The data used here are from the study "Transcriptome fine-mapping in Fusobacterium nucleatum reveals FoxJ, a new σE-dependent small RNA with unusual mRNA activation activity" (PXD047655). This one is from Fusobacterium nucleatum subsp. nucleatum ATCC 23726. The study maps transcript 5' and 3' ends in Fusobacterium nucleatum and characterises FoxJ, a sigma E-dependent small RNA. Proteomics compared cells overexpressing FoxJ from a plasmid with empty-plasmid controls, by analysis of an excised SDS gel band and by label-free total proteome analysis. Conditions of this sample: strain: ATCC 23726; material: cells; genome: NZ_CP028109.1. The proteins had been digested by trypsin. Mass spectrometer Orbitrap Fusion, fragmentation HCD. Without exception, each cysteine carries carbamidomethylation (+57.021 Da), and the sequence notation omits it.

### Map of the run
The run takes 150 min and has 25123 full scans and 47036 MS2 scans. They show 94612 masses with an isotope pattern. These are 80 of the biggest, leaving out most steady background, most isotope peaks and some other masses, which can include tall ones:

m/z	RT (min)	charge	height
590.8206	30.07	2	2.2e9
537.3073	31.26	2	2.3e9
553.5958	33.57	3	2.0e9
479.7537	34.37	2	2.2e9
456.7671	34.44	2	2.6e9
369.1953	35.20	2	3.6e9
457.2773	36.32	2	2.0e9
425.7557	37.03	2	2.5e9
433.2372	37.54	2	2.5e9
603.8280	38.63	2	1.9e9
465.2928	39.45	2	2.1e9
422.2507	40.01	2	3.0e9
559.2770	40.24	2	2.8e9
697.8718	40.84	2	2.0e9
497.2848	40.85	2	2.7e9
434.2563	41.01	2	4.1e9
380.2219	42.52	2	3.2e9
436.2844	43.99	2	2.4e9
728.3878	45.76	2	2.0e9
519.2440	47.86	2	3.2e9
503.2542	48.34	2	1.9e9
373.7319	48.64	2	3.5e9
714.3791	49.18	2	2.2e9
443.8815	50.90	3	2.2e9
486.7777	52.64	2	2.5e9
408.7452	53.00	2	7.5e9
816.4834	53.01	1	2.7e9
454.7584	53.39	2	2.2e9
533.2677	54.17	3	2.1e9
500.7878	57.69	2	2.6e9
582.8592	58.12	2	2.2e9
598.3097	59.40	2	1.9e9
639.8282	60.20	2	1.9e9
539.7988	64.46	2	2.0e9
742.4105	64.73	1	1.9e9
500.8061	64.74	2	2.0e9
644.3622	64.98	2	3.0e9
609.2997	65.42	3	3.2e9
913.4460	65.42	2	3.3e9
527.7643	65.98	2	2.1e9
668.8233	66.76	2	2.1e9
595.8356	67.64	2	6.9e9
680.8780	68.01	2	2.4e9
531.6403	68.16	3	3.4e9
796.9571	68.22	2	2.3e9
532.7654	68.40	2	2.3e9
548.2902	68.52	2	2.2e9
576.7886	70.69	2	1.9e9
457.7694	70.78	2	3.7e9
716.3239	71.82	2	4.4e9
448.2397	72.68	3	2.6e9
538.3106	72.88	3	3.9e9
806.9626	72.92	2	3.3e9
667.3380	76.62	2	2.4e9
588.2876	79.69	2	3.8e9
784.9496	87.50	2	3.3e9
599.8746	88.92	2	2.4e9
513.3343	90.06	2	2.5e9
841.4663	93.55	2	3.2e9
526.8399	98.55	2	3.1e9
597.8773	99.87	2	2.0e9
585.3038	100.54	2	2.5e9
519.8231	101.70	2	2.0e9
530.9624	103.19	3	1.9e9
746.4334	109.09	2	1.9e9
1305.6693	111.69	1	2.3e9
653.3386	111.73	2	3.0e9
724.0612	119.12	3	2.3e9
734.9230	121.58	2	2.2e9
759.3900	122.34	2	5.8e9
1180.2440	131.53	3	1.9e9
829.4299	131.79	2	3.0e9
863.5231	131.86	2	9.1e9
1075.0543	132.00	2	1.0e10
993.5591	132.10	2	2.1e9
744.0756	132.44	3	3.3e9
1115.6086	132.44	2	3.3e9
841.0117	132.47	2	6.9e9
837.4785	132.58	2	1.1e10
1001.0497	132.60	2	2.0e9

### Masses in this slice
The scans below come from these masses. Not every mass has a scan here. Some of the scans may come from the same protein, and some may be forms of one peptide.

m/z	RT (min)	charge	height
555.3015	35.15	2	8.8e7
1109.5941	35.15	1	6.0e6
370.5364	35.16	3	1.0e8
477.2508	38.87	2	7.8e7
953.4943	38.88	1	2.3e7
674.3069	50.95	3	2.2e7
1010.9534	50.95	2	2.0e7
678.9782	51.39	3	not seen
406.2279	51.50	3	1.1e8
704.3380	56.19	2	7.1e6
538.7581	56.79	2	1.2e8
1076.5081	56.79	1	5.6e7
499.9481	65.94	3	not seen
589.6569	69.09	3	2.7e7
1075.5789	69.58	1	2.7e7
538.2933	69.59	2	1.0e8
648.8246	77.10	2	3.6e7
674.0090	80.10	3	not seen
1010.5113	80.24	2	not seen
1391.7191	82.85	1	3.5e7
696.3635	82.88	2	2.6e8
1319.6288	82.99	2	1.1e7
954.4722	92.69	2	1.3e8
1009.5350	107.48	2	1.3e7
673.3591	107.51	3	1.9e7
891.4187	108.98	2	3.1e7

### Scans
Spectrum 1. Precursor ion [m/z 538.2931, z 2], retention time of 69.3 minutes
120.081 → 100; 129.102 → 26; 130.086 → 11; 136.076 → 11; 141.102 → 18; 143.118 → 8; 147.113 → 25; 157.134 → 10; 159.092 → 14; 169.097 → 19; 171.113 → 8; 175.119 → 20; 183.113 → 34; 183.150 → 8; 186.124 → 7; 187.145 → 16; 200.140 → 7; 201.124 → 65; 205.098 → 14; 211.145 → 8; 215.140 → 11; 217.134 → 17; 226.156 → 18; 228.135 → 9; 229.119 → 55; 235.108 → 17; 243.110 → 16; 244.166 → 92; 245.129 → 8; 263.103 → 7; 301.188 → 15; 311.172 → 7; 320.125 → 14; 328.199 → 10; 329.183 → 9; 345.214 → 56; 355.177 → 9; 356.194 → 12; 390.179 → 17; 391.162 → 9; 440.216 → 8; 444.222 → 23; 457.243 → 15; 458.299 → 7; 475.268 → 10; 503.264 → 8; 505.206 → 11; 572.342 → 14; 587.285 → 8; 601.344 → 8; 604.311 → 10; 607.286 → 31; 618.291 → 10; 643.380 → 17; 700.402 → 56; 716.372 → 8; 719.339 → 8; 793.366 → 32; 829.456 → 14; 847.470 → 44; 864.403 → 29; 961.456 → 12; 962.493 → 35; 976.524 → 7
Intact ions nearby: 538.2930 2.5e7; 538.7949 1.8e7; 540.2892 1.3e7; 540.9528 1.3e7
Call: IDFGANITPK
How sure: near certain, 99%
Alternative assignments: nothing close
Source protein: Outer membrane autotransporter barrel domain protein (HMPREF0397_1639, D5REK4)
Interpreted peaks: 120.081 (Imm-F), 129.102 (y1-18), 130.086 (y1-17), 147.113 (y1), 187.145 (int IT-28), 200.140 (int NI-28), 201.124 (a2), 205.098 (int FG), 215.140 (int IT), 226.156 (y2-18), 228.135 (int NI), 229.119 (b2), 235.108 (int DF-28), 243.110 (int GAN), 244.166 (y2), 263.103 (int DF), 311.172 (int NIT-18), 320.125 (int DFG), 329.183 (int NIT), 345.214 (y3), 356.194 (int GANI), 390.179 (int FGAN), 391.162 (int DFGA), 458.299 (y4), 572.342 (y5), 618.291 (b6), 643.380 (y6), 700.402 (y7), 829.456 (y8-18), 847.470 (y8), 962.493 (y9)
Likely interfering peptide: IPAWYGPDR [z=2] - 175.119 (y1), 211.145 (b2), 444.222 (y4), 607.286 (y5), 793.366 (y6), 864.403 (y7), 961.456 (y8)

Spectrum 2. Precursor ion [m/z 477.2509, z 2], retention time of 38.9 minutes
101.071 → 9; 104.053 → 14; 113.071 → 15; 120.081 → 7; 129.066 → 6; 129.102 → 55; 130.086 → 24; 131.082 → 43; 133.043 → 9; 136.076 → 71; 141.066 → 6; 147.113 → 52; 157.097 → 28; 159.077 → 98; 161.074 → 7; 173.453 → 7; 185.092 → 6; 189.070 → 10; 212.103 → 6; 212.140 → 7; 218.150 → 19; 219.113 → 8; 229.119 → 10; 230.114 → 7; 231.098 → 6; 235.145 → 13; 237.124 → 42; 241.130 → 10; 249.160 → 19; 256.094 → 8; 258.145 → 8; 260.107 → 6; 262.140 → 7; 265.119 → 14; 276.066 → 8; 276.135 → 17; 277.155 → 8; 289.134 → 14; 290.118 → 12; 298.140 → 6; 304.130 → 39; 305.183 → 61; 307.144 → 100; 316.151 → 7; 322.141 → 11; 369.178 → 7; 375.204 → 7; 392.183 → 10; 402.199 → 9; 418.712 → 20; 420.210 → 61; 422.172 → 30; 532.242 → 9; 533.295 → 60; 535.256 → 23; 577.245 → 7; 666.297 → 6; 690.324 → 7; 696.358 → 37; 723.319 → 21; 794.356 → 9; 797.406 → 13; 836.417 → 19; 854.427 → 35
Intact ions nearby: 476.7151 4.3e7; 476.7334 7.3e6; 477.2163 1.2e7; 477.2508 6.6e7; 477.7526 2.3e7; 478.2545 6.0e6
Call: VGTYIDSAK
How sure: near certain, 99%
Alternative assignments: nothing close
Source protein: Outer membrane autotransporter barrel domain protein (HMPREF0397_1639, D5REK4)
Interpreted peaks: 129.102 (a2), 130.086 (y1-17), 136.076 (Imm-Y), 147.113 (y1), 157.097 (b2), 218.150 (y2), 229.119 (int ID), 237.124 (int TY-28), 249.160 (int YI-28), 258.145 (b3), 265.119 (int TY), 277.155 (int YI), 298.140 (int IDS-18), 304.130 (int GTY-18), 305.183 (y3), 316.151 (int IDS), 322.141 (int GTY), 392.183 (int YID), 402.199 (y4-18), 418.712 (y8-18^2), 420.210 (y4), 533.295 (y5), 696.358 (y6), 797.406 (y7), 836.417 (y8-18), 854.427 (y8)
Likely interfering peptide: TGAGMLDCK [z=2] - 159.077 (b2), 230.114 (b3), 307.144 (y2), 422.172 (y3), 535.256 (y4), 666.297 (y5), 723.319 (y6), 794.356 (y7)

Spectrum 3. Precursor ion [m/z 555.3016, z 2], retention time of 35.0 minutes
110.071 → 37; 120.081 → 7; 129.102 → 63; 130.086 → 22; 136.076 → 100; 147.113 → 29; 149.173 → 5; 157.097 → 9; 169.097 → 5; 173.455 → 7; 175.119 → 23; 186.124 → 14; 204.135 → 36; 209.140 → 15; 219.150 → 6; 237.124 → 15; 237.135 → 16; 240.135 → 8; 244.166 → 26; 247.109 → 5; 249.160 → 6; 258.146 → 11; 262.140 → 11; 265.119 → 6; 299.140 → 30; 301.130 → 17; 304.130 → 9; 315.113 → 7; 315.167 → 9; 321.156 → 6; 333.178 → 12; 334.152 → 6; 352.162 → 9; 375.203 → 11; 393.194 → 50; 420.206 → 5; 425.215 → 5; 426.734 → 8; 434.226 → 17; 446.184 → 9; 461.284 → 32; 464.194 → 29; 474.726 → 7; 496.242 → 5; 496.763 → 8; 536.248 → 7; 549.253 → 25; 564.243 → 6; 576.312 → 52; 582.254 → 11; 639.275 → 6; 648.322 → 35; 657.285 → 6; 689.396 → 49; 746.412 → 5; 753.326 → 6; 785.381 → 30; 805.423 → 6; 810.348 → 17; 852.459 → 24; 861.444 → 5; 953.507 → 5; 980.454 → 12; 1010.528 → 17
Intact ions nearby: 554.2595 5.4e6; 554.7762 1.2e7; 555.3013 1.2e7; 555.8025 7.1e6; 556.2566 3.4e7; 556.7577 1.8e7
Compared with scan 2, the neutral mass is about 156.10 Da heavier. Shared peaks include scan 2's b2 and b3. Shifted by that mass: that scan's y3 to 461.284 (y4 here), y4 to 576.312 (y5 here), y5 to 689.396 (y6 here), y6 to 852.459 (y7 here), y7 to 953.507 (y8 here).
Call: VGTYIDSAKR
How sure: near certain, 99%
Alternative assignments: nothing close
Source protein: Outer membrane autotransporter barrel domain protein (HMPREF0397_1639, D5REK4)
Interpreted peaks: 129.102 (a2), 136.076 (Imm-Y), 157.097 (b2), 175.119 (y1), 240.135 (b3-18), 258.146 (b3), 426.734 (y7^2), 461.284 (y4), 496.763 (y9-18^2), 576.312 (y5), 689.396 (y6), 852.459 (y7), 953.507 (y8), 1010.528 (y9)
Likely interfering peptide: KGIGPCYADK [z=2] - 147.113 (y1), 186.124 (b2), 262.140 (y2), 333.178 (y3), 496.242 (y4), 753.326 (y6), 810.348 (y7), 980.454 (y9)

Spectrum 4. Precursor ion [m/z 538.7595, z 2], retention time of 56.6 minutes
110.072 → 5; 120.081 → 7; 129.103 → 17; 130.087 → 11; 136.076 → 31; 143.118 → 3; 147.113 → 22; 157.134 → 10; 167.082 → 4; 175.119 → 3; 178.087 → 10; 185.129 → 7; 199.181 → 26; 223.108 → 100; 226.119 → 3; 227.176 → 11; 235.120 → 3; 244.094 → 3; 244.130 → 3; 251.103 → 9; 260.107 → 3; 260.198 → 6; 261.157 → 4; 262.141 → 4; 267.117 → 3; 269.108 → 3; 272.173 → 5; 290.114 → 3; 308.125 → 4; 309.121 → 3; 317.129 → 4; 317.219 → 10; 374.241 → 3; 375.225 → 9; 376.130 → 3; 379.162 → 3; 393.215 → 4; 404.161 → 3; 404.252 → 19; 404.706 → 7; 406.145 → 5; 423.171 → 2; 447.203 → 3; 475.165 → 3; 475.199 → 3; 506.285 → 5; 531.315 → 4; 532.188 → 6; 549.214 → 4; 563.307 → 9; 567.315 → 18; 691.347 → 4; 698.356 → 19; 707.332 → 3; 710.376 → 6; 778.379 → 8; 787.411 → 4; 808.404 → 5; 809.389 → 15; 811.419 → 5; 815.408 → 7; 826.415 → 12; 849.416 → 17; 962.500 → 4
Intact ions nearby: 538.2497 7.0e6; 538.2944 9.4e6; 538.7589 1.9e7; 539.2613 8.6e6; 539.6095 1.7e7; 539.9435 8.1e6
Call: SYQMYSGIK
How sure: near certain, 99%
Alternative assignments: nothing close
Source protein: Outer membrane autotransporter barrel domain protein (HMPREF0397_1639, D5REK4)
Interpreted peaks: 129.103 (y1-18), 130.087 (y1-17), 136.076 (Imm-Y), 147.113 (y1), 223.108 (a2), 251.103 (b2), 260.107 (int QM), 260.198 (y2), 290.114 (int YSG-18), 308.125 (int YSG), 317.219 (y3), 379.162 (b3), 404.252 (y4), 404.706 (y7-18^2), 423.171 (int YQM), 567.315 (y5), 698.356 (y6), 808.404 (y7-18), 809.389 (y7-17), 826.415 (y7)
Likely interfering peptide: ILASCGVLDK [z=2] - 227.176 (b2), 262.141 (y2), 375.225 (y3), 531.315 (y5), 691.347 (y6), 778.379 (y7), 849.416 (y8), 962.500 (y9)

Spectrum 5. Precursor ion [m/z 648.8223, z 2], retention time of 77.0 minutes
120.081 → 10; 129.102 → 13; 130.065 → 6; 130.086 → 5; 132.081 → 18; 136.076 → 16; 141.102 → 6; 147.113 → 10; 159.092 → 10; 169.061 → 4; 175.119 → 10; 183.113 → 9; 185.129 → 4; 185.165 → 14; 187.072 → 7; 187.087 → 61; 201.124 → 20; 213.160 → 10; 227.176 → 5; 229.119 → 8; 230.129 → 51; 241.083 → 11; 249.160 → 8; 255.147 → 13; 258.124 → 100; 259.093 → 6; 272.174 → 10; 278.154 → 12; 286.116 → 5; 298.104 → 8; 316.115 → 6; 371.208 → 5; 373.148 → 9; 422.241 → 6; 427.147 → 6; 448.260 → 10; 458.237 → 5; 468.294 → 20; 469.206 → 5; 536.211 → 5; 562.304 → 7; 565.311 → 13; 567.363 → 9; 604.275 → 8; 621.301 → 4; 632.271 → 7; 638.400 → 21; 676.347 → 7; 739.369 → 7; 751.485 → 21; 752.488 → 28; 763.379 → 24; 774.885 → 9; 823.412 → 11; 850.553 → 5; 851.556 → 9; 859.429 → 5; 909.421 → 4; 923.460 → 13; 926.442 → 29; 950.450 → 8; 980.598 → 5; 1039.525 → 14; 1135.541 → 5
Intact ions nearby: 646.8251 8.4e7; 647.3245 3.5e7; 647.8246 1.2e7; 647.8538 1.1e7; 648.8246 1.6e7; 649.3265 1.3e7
Call: AWIYSNNGIMK
How sure: near certain, 99%
Alternative assignments: nothing close
Source protein: Outer membrane autotransporter barrel domain protein (HMPREF0397_1639, D5REK4)
Interpreted peaks: 129.102 (y1-18), 130.086 (y1-17), 136.076 (Imm-Y), 147.113 (y1), 159.092 (Imm-W), 230.129 (a2), 258.124 (b2), 278.154 (y2), 286.116 (int NNG), 371.208 (b3), 373.148 (int SNNG), 448.260 (y4), 562.304 (y5), 621.301 (b5), 676.347 (y6), 763.379 (y7), 909.421 (y8-17), 926.442 (y8), 1039.525 (y9)

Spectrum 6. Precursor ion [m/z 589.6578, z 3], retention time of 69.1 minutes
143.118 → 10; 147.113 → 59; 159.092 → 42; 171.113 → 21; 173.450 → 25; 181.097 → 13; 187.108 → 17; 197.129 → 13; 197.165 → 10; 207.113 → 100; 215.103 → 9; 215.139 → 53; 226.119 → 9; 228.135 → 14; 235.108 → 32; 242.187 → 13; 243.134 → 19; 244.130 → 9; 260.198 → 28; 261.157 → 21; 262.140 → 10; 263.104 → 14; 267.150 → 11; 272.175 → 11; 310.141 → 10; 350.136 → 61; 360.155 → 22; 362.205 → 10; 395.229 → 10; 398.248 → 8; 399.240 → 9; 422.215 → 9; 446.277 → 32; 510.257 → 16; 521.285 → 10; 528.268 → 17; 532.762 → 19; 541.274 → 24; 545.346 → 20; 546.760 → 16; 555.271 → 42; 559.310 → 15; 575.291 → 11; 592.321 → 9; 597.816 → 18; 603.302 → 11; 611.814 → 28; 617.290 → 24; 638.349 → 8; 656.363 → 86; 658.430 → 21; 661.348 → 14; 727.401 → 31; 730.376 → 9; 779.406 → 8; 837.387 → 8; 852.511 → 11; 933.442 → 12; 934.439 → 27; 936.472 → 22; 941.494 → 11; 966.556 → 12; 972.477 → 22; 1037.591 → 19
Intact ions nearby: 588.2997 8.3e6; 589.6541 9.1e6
Call: KTGNSELANGHLVWLK
How sure: near certain, 99%
Alternative assignments: nothing close
Source protein: Outer membrane autotransporter barrel domain protein (HMPREF0397_1639, D5REK4)
Interpreted peaks: 147.113 (y1), 159.092 (Imm-W), 242.187 (y2-18), 260.198 (y2), 398.248 (y6^2), 399.240 (int LVW), 422.215 (int NGHL), 446.277 (y3), 545.346 (y4), 546.760 (b11-17^2), 555.271 (b11^2), 603.302 (b12-17^2), 611.814 (b12^2), 617.290 (b6), 658.430 (y5), 661.348 (b13^2), 730.376 (b7), 852.511 (y7), 966.556 (y8), 972.477 (b10), 1037.591 (y9)
Likely interfering peptide: SFDVAPPSIDK [z=2] - 235.108 (b2), 262.140 (y2), 350.136 (b3), 559.310 (y5), 656.363 (y6), 727.401 (y7), 941.494 (y9)

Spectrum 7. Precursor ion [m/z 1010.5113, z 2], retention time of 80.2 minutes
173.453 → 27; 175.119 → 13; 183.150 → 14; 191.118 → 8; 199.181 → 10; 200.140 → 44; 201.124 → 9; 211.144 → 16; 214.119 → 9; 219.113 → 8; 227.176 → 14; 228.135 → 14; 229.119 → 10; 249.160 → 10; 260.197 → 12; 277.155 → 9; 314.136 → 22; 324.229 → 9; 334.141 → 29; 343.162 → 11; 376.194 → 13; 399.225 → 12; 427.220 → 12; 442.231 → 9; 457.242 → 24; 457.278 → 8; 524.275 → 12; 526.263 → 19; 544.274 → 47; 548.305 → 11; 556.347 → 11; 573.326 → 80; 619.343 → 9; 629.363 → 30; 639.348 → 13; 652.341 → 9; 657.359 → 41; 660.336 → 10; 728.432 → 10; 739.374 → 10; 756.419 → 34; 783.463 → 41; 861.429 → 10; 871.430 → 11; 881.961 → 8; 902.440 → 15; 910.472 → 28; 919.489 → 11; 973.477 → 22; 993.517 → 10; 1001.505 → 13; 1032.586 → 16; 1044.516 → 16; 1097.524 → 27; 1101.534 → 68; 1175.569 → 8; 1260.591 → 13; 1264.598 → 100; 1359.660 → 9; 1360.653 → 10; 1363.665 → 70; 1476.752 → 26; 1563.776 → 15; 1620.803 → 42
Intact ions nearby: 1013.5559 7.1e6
Call: AEGK(me)GSIVYGAAYSYLGSGR
How sure: very likely, 90%
Alternative assignments: nothing close
Source protein: Outer membrane autotransporter barrel domain protein (HMPREF0397_1639, D5REK4)
Interpreted peaks: 175.119 (y1), 200.140 (int GK(me)), 201.124 (int SI), 249.160 (int YL-28), 277.155 (int YL), 376.194 (y4), 457.242 (b5), 524.275 (b11^2), 526.263 (b6-18), 544.274 (b6), 629.363 (a7), 639.348 (b7-18), 652.341 (y6), 657.359 (b7), 728.432 (a8), 739.374 (y7), 756.419 (b8), 881.961 (y17^2), 902.440 (y8), 910.472 (y18^2), 919.489 (b9), 973.477 (y9), 1001.505 (precursor-18^2), 1044.516 (y10), 1101.534 (y11), 1264.598 (y12), 1363.665 (y13), 1476.752 (y14), 1563.776 (y15), 1620.803 (y16)

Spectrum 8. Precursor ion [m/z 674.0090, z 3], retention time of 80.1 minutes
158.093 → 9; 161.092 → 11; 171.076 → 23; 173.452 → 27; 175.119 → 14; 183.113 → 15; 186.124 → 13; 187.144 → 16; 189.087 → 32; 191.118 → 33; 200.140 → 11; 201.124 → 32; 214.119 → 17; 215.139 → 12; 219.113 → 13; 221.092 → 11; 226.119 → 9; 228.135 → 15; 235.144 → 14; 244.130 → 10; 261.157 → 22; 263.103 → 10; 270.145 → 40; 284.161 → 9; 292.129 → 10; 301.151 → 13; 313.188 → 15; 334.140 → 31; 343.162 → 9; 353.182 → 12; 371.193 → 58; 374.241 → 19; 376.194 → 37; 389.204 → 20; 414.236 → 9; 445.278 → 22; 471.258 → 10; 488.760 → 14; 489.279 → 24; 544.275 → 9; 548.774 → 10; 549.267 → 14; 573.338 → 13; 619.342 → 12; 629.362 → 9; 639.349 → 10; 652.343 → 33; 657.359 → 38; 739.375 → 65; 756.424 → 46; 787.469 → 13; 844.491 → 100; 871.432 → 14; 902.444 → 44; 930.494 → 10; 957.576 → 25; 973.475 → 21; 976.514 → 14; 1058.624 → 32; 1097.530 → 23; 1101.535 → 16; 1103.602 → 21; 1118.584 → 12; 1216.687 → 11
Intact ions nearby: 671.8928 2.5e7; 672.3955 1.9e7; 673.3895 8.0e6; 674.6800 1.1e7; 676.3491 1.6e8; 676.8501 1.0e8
Same neutral mass as scan 7, in a different charge state and at about the same time. The peaks in common include that scan's b8, y1, y4, y6, y7, y8, y9 and y11.
Call: AEGK(me)GSIVYGAAYSYLGSGR
How sure: likely, 80%
Alternative assignments: AE(me)GKGSIVYGAAYSYLGSGR (long shot, 10%)
Source protein: Outer membrane autotransporter barrel domain protein (HMPREF0397_1639, D5REK4)
Interpreted peaks, taking the likeliest candidate: 158.093 (y1-17), 175.119 (y1), 292.129 (int YGA), 376.194 (y4), 488.760 (b10^2), 489.279 (y5), 544.275 (b6), 629.362 (a7), 639.349 (b7-18), 652.343 (y6), 657.359 (b7), 739.375 (y7), 756.424 (b8), 902.444 (y8), 973.475 (y9), 976.514 (b10), 1101.535 (y11), 1118.584 (b12)

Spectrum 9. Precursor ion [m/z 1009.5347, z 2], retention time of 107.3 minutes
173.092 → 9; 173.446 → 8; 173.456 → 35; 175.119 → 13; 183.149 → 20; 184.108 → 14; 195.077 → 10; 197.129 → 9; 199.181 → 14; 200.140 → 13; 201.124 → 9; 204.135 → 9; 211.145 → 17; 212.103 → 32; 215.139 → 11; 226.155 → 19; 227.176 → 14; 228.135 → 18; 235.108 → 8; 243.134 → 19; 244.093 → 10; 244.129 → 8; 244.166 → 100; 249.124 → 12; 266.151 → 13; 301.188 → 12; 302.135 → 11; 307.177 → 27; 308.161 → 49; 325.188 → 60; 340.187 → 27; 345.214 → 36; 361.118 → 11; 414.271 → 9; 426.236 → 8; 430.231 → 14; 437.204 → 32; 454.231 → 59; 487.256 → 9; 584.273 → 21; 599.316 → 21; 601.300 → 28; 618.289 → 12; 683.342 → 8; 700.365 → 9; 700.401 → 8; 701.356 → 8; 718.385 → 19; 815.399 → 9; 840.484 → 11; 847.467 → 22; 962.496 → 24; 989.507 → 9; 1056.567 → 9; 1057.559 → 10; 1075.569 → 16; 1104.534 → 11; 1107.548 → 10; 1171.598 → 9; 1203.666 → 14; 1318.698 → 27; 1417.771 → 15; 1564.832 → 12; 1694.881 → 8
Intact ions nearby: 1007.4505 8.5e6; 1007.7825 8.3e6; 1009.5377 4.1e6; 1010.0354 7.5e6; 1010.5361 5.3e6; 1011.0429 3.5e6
Relative to scan 1, the neutral mass is about 942.48 Da heavier. Recurring here: scan 1's y2, y3, y7, y8 and y9. Shifted by that mass: that scan's b2 to 1171.598 (b10 here).
Call: NPLEFVDKIDFGANITPK
How sure: near certain, 99%
Alternative assignments: nothing close
Source protein: Outer membrane autotransporter barrel domain protein (HMPREF0397_1639, D5REK4)
Interpreted peaks: 183.149 (int PL-28), 184.108 (a2), 195.077 (b2-17), 197.129 (int IT-18), 200.140 (int NI-28), 211.145 (int PL), 212.103 (b2), 215.139 (int IT), 226.155 (y2-18), 228.135 (int NI), 243.134 (int LE), 244.129 (int DK), 244.166 (y2), 307.177 (b3-18), 308.161 (b3-17), 325.188 (b3), 340.187 (int PLE), 345.214 (y3), 426.236 (a4), 437.204 (b4-17), 454.231 (b4), 487.256 (int PLEF), 584.273 (b5-17), 601.300 (b5), 683.342 (b6-17), 700.365 (b6), 700.401 (y7), 701.356 (int PLEFVD), 815.399 (b7), 847.467 (y8), 962.496 (y9), 1056.567 (b9), 1057.559 (y10-18), 1075.569 (y10), 1171.598 (b10), 1203.666 (y11), 1318.698 (y12), 1417.771 (y13), 1564.832 (y14)

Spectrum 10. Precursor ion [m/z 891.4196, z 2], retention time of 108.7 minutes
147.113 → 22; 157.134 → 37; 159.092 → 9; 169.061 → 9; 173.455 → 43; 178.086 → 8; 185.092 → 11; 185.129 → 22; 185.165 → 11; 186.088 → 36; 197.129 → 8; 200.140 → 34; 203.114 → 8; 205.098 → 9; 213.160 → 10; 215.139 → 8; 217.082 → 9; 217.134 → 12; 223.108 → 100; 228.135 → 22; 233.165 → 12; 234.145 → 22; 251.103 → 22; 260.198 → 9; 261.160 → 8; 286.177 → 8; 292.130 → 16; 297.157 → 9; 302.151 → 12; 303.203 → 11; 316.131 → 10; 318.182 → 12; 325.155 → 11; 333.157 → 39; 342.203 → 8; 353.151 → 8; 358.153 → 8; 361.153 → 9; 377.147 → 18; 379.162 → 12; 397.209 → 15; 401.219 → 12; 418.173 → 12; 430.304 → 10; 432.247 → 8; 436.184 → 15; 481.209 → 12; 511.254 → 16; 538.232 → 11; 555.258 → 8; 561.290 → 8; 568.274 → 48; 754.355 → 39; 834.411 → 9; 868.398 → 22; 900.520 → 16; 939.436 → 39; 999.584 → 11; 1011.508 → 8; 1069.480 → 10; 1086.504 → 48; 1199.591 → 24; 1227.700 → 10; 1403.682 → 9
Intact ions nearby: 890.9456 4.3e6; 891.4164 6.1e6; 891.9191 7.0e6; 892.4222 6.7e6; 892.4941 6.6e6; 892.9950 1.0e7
Call: SYQGFIFANWGNYSK
How sure: near certain, 99%
Alternative assignments: nothing close
Source protein: Outer membrane autotransporter barrel domain protein (HMPREF0397_1639, D5REK4)
Interpreted peaks: 147.113 (y1), 159.092 (Imm-W), 186.088 (int QG), 205.098 (int GF), 223.108 (a2), 233.165 (int FI-28), 234.145 (y2), 251.103 (b2), 261.160 (int FI), 292.130 (int YQ), 318.182 (int GFI), 333.157 (int QGF), 358.153 (int NWG), 361.153 (b3-18), 379.162 (b3), 397.209 (y3), 418.173 (b4-18), 436.184 (b4), 511.254 (y4), 568.274 (y5), 754.355 (y6), 868.398 (y7), 939.436 (y8), 1069.480 (y9-17), 1086.504 (y9), 1199.591 (y10), 1403.682 (y12)

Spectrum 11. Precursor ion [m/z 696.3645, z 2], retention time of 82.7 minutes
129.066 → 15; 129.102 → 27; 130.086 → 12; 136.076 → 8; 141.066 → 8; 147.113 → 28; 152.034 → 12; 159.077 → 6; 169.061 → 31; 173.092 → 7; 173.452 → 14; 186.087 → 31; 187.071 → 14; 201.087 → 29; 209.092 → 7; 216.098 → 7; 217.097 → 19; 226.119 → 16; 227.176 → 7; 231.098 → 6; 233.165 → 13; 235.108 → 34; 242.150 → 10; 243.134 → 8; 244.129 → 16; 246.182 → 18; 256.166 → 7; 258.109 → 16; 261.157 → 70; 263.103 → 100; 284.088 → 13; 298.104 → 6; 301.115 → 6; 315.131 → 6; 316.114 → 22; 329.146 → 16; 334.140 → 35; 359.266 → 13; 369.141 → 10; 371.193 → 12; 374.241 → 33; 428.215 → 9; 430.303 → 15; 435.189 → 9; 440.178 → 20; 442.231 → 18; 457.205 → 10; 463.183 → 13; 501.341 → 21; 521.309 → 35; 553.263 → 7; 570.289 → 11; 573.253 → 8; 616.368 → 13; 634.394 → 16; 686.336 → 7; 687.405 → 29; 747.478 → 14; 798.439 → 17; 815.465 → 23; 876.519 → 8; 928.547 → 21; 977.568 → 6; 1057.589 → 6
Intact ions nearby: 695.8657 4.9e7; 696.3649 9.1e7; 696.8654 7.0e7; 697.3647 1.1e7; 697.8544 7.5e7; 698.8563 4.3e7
Call: GQDNTELLFINK
How sure: near certain, 99%
Alternative assignments: nothing close
Source protein: Outer membrane autotransporter barrel domain protein (HMPREF0397_1639, D5REK4)
Interpreted peaks: 129.102 (y1-18), 130.086 (y1-17), 147.113 (y1), 169.061 (b2-17), 186.087 (b2), 244.129 (y2-17), 261.157 (y2), 284.088 (b3-17), 301.115 (b3), 374.241 (y3), 521.309 (y4), 634.394 (y5), 747.478 (y6), 876.519 (y7), 977.568 (y8)
Likely interfering peptide: FDAELQADAALVK [z=2] - 246.182 (y2), 263.103 (b2), 334.140 (b3), 359.266 (y3), 430.303 (y4), 463.183 (b4), 501.341 (y5), 616.368 (y6), 687.405 (y7), 815.465 (y8), 928.547 (y9), 1057.589 (y10)

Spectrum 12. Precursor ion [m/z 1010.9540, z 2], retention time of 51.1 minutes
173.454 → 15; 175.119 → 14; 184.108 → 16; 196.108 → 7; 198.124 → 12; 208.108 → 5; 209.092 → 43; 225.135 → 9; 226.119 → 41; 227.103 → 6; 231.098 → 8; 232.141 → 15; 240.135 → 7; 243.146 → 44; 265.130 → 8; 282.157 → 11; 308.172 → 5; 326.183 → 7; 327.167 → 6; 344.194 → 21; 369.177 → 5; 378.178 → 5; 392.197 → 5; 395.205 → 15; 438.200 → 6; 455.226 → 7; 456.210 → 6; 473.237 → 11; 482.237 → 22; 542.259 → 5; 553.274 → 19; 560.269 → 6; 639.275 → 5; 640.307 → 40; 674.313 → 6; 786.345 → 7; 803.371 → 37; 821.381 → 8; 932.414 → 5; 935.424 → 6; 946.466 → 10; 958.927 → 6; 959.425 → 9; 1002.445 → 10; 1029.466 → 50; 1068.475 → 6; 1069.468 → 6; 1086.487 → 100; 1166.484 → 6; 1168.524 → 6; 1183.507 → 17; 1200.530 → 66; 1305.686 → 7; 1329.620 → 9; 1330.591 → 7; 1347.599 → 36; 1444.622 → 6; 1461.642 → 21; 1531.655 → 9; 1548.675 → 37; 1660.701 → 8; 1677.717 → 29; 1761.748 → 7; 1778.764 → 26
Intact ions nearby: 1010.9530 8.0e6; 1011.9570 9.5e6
Call: NKTESNFNGPEYSASYGR
How sure: near certain, 99%
Alternative assignments: nothing close
Source protein: Outer membrane autotransporter barrel domain protein (HMPREF0397_1639, D5REK4)
Interpreted peaks: 175.119 (y1), 209.092 (int PE-18), 225.135 (b2-18), 226.119 (b2-17), 227.103 (int PE), 231.098 (int TE), 232.141 (y2), 243.146 (b2), 326.183 (b3-18), 327.167 (b3-17), 344.194 (b3), 378.178 (y3-17), 395.205 (y3), 455.226 (b4-18), 456.210 (b4-17), 473.237 (b4), 482.237 (y4), 542.259 (b5-18), 553.274 (y5), 560.269 (b5), 640.307 (y6), 674.313 (b6), 786.345 (y7-17), 803.371 (y7), 821.381 (b7), 932.414 (y8), 935.424 (b8), 1002.445 (precursor-17^2), 1029.466 (y9), 1068.475 (y10-18), 1069.468 (y10-17), 1086.487 (y10), 1183.507 (y11-17), 1200.530 (y11), 1347.599 (y12), 1444.622 (y13-17), 1461.642 (y13), 1531.655 (y14-17), 1548.675 (y14), 1660.701 (y15-17), 1677.717 (y15), 1761.748 (y16-17), 1778.764 (y16)

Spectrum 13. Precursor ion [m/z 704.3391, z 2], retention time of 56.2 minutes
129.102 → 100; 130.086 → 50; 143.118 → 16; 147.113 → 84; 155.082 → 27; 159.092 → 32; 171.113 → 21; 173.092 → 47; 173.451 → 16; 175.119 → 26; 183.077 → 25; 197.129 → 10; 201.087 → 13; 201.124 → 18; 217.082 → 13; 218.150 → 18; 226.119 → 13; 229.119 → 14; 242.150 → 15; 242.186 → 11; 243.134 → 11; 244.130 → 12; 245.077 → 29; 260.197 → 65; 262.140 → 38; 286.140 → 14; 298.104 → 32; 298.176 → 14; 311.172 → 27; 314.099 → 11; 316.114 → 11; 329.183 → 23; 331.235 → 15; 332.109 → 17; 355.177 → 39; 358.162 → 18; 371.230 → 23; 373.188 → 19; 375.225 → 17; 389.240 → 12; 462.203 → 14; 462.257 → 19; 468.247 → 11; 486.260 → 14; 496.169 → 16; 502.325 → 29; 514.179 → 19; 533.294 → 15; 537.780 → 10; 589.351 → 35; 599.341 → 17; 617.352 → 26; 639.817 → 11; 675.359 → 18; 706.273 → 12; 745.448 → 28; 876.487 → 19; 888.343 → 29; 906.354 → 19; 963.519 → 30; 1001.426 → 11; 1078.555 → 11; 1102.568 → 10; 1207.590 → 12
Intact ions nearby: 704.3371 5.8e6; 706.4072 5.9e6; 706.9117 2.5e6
Call: EADESMKDIELK
How sure: near certain, 99%
Alternative assignments: nothing close
Source protein: Outer membrane autotransporter barrel domain protein (HMPREF0397_1639, D5REK4)
Interpreted peaks: 129.102 (y1-18), 130.086 (y1-17), 147.113 (y1), 173.092 (a2), 183.077 (b2-18), 201.087 (b2), 201.124 (int DI-28), 217.082 (int ES), 229.119 (int DI), 242.186 (y2-18), 243.134 (int IE), 244.130 (int KD), 245.077 (int DE), 260.197 (y2), 298.104 (b3-18), 314.099 (int DES-18), 316.114 (b3), 332.109 (int DES), 358.162 (int DIE), 371.230 (y3-18), 389.240 (y3), 462.203 (int SMKD), 486.260 (int KDIE), 502.325 (y4), 514.179 (b5-18), 537.780 (y9-18^2), 599.341 (y5-18), 617.352 (y5), 639.817 (y11^2), 745.448 (y6), 876.487 (y7), 888.343 (b8-18), 906.354 (b8), 963.519 (y8), 1001.426 (b9-18), 1207.590 (y10)

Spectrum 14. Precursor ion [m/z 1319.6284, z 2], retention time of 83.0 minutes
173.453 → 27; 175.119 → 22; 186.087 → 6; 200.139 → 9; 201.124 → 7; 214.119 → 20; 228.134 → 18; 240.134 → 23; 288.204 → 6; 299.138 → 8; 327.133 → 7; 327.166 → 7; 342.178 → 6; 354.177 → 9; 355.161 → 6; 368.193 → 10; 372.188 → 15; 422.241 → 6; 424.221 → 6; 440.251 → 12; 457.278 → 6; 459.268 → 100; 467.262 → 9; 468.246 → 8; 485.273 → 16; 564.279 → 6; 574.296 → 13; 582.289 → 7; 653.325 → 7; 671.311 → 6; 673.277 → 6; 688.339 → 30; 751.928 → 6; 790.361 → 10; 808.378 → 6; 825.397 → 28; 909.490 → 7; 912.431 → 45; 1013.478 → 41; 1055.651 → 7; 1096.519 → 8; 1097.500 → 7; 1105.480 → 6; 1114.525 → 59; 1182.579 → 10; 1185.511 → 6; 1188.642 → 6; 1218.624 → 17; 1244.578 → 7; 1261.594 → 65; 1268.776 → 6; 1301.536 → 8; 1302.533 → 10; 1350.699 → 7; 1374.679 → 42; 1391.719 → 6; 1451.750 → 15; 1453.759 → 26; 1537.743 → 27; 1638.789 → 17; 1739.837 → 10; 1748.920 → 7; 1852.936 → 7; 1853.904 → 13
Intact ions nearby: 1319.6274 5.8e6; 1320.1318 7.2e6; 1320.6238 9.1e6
Call: GTVNLNADNTTYLFTTSHNDGNLR
How sure: near certain, 99%
Alternative assignments: nothing close
Source protein: Outer membrane autotransporter barrel domain protein (HMPREF0397_1639, D5REK4)
Interpreted peaks: 175.119 (y1), 186.087 (int NA), 200.139 (int NL-28), 201.124 (int TV), 214.119 (int VN), 228.134 (int NL), 240.134 (b3-18), 288.204 (y2), 342.178 (int NLN), 354.177 (b4-18), 355.161 (b4-17), 372.188 (b4), 424.221 (int YLF), 457.278 (a5), 459.268 (y4), 467.262 (b5-18), 468.246 (b5-17), 485.273 (b5), 574.296 (y5), 582.289 (b6-17), 653.325 (b7-17), 671.311 (y6-17), 688.339 (y6), 808.378 (y7-17), 825.397 (y7), 912.431 (y8), 1013.478 (y9), 1096.519 (y10-18), 1097.500 (y10-17), 1114.525 (y10), 1244.578 (y11-17), 1261.594 (y11), 1374.679 (y12), 1537.743 (y13), 1638.789 (y14), 1739.837 (y15)

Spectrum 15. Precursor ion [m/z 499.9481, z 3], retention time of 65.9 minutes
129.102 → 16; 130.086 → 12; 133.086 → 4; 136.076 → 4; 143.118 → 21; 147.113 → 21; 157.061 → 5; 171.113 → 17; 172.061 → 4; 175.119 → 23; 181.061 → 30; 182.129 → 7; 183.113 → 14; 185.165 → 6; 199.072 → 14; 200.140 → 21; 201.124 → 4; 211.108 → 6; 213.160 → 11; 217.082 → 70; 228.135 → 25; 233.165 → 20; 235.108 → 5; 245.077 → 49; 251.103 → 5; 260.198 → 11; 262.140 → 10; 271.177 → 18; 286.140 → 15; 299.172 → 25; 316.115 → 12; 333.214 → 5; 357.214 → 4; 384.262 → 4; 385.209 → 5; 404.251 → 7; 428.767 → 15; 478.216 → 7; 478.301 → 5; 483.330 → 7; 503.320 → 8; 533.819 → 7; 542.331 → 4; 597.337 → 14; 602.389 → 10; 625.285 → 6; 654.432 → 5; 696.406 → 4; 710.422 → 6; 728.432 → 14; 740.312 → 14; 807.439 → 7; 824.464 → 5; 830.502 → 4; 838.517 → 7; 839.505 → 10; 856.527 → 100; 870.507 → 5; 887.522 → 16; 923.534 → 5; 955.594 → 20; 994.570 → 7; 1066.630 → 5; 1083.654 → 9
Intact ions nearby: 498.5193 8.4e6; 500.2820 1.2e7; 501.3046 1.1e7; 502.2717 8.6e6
Call: DEAVQVPLRTEIK
How sure: near certain, 99%
Alternative assignments: nothing close
Source protein: Outer membrane autotransporter barrel domain protein (HMPREF0397_1639, D5REK4)
Interpreted peaks: 129.102 (y1-18), 130.086 (y1-17), 143.118 (int AV-28), 147.113 (y1), 171.113 (int AV), 200.140 (int VQ-28), 217.082 (a2), 228.135 (int VQ), 245.077 (b2), 260.198 (y2), 299.172 (int AVQ), 316.115 (b3), 428.767 (y7^2), 478.301 (y8^2), 533.819 (y9-17^2), 542.331 (y9^2), 597.337 (int PLRTE), 625.285 (b6-17), 710.422 (int PLRTEI), 838.517 (y7-18), 839.505 (y7-17), 856.527 (y7), 955.594 (y8), 1066.630 (y9-17), 1083.654 (y9)

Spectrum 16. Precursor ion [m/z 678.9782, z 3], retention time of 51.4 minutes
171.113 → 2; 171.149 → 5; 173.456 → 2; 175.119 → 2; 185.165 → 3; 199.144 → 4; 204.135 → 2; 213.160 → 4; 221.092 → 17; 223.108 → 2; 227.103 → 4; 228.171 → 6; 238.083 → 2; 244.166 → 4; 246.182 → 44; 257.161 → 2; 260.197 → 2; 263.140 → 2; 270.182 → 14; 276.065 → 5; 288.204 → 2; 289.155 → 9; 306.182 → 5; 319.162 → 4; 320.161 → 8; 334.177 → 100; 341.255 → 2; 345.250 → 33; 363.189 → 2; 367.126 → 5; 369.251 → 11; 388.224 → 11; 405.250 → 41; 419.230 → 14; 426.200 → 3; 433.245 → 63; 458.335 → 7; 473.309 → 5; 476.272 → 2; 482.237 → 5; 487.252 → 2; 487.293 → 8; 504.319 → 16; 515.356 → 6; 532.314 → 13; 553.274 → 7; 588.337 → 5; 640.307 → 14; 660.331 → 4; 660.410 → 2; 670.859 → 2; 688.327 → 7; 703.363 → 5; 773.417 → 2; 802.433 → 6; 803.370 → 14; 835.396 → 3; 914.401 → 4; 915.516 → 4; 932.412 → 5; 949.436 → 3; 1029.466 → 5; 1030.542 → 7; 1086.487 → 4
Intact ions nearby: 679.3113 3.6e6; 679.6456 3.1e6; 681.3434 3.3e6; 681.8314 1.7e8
Call: NK(me)TESNFNGPEYSASYGR
How sure: toss-up, 40%
Alternative assignments: none of these (toss-up, 60%)
Source protein: Outer membrane autotransporter barrel domain protein (HMPREF0397_1639, D5REK4), if the peptide is right
Interpreted peaks: 175.119 (y1), 257.161 (b2), 482.237 (y4), 487.252 (b4), 553.274 (y5), 640.307 (y6), 660.331 (a6), 688.327 (b6), 803.370 (y7), 835.396 (b7), 914.401 (y8-18), 932.412 (y8), 949.436 (b8), 1029.466 (y9), 1086.487 (y10)

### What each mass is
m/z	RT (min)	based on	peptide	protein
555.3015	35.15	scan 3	VGTYIDSAKR	Outer membrane autotransporter barrel domain protein (D5REK4)
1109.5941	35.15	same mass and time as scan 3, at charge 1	VGTYIDSAKR	Outer membrane autotransporter barrel domain protein (D5REK4)
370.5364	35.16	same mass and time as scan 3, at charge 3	VGTYIDSAKR	Outer membrane autotransporter barrel domain protein (D5REK4)
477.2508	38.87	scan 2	VGTYIDSAK	Outer membrane autotransporter barrel domain protein (D5REK4)
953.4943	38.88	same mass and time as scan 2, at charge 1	VGTYIDSAK	Outer membrane autotransporter barrel domain protein (D5REK4)
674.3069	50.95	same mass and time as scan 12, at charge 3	NKTESNFNGPEYSASYGR	Outer membrane autotransporter barrel domain protein (D5REK4)
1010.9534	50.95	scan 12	NKTESNFNGPEYSASYGR	Outer membrane autotransporter barrel domain protein (D5REK4)
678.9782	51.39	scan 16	NK(me)TESNFNGPEYSASYGR (only a guess)	Outer membrane autotransporter barrel domain protein (D5REK4), if the peptide is right
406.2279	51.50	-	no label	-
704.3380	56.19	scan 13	EADESMKDIELK	Outer membrane autotransporter barrel domain protein (D5REK4)
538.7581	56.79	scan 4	SYQMYSGIK	Outer membrane autotransporter barrel domain protein (D5REK4)
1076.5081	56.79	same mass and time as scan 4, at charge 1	SYQMYSGIK	Outer membrane autotransporter barrel domain protein (D5REK4)
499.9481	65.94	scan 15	DEAVQVPLRTEIK	Outer membrane autotransporter barrel domain protein (D5REK4)
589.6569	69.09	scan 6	KTGNSELANGHLVWLK	Outer membrane autotransporter barrel domain protein (D5REK4)
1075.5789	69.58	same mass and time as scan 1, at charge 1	IDFGANITPK	Outer membrane autotransporter barrel domain protein (D5REK4)
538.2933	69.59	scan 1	IDFGANITPK	Outer membrane autotransporter barrel domain protein (D5REK4)
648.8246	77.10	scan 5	AWIYSNNGIMK	Outer membrane autotransporter barrel domain protein (D5REK4)
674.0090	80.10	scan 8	AEGK(me)GSIVYGAAYSYLGSGR (site uncertain)	Outer membrane autotransporter barrel domain protein (D5REK4)
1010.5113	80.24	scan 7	AEGK(me)GSIVYGAAYSYLGSGR	Outer membrane autotransporter barrel domain protein (D5REK4)
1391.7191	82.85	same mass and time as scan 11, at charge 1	GQDNTELLFINK	Outer membrane autotransporter barrel domain protein (D5REK4)
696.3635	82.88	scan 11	GQDNTELLFINK	Outer membrane autotransporter barrel domain protein (D5REK4)
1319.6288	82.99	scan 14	GTVNLNADNTTYLFTTSHNDGNLR	Outer membrane autotransporter barrel domain protein (D5REK4)
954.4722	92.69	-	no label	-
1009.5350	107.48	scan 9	NPLEFVDKIDFGANITPK	Outer membrane autotransporter barrel domain protein (D5REK4)
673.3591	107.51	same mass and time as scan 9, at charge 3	NPLEFVDKIDFGANITPK	Outer membrane autotransporter barrel domain protein (D5REK4)
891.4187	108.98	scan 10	SYQGFIFANWGNYSK	Outer membrane autotransporter barrel domain protein (D5REK4)

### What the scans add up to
- Scans 1, 2, 3, 4, 5, 6, 7, 8, 9, 10, 11, 12, 13, 14 and 15: 14 peptides of Outer membrane autotransporter barrel domain protein (HMPREF0397_1639, D5REK4). These scans cover residues 41-53, 69-80, 98-112, 115-132, 153-170, 414-423, 428-472, 503-533 and 557-572 of its 3461 residues. Scan 16 may belong here too.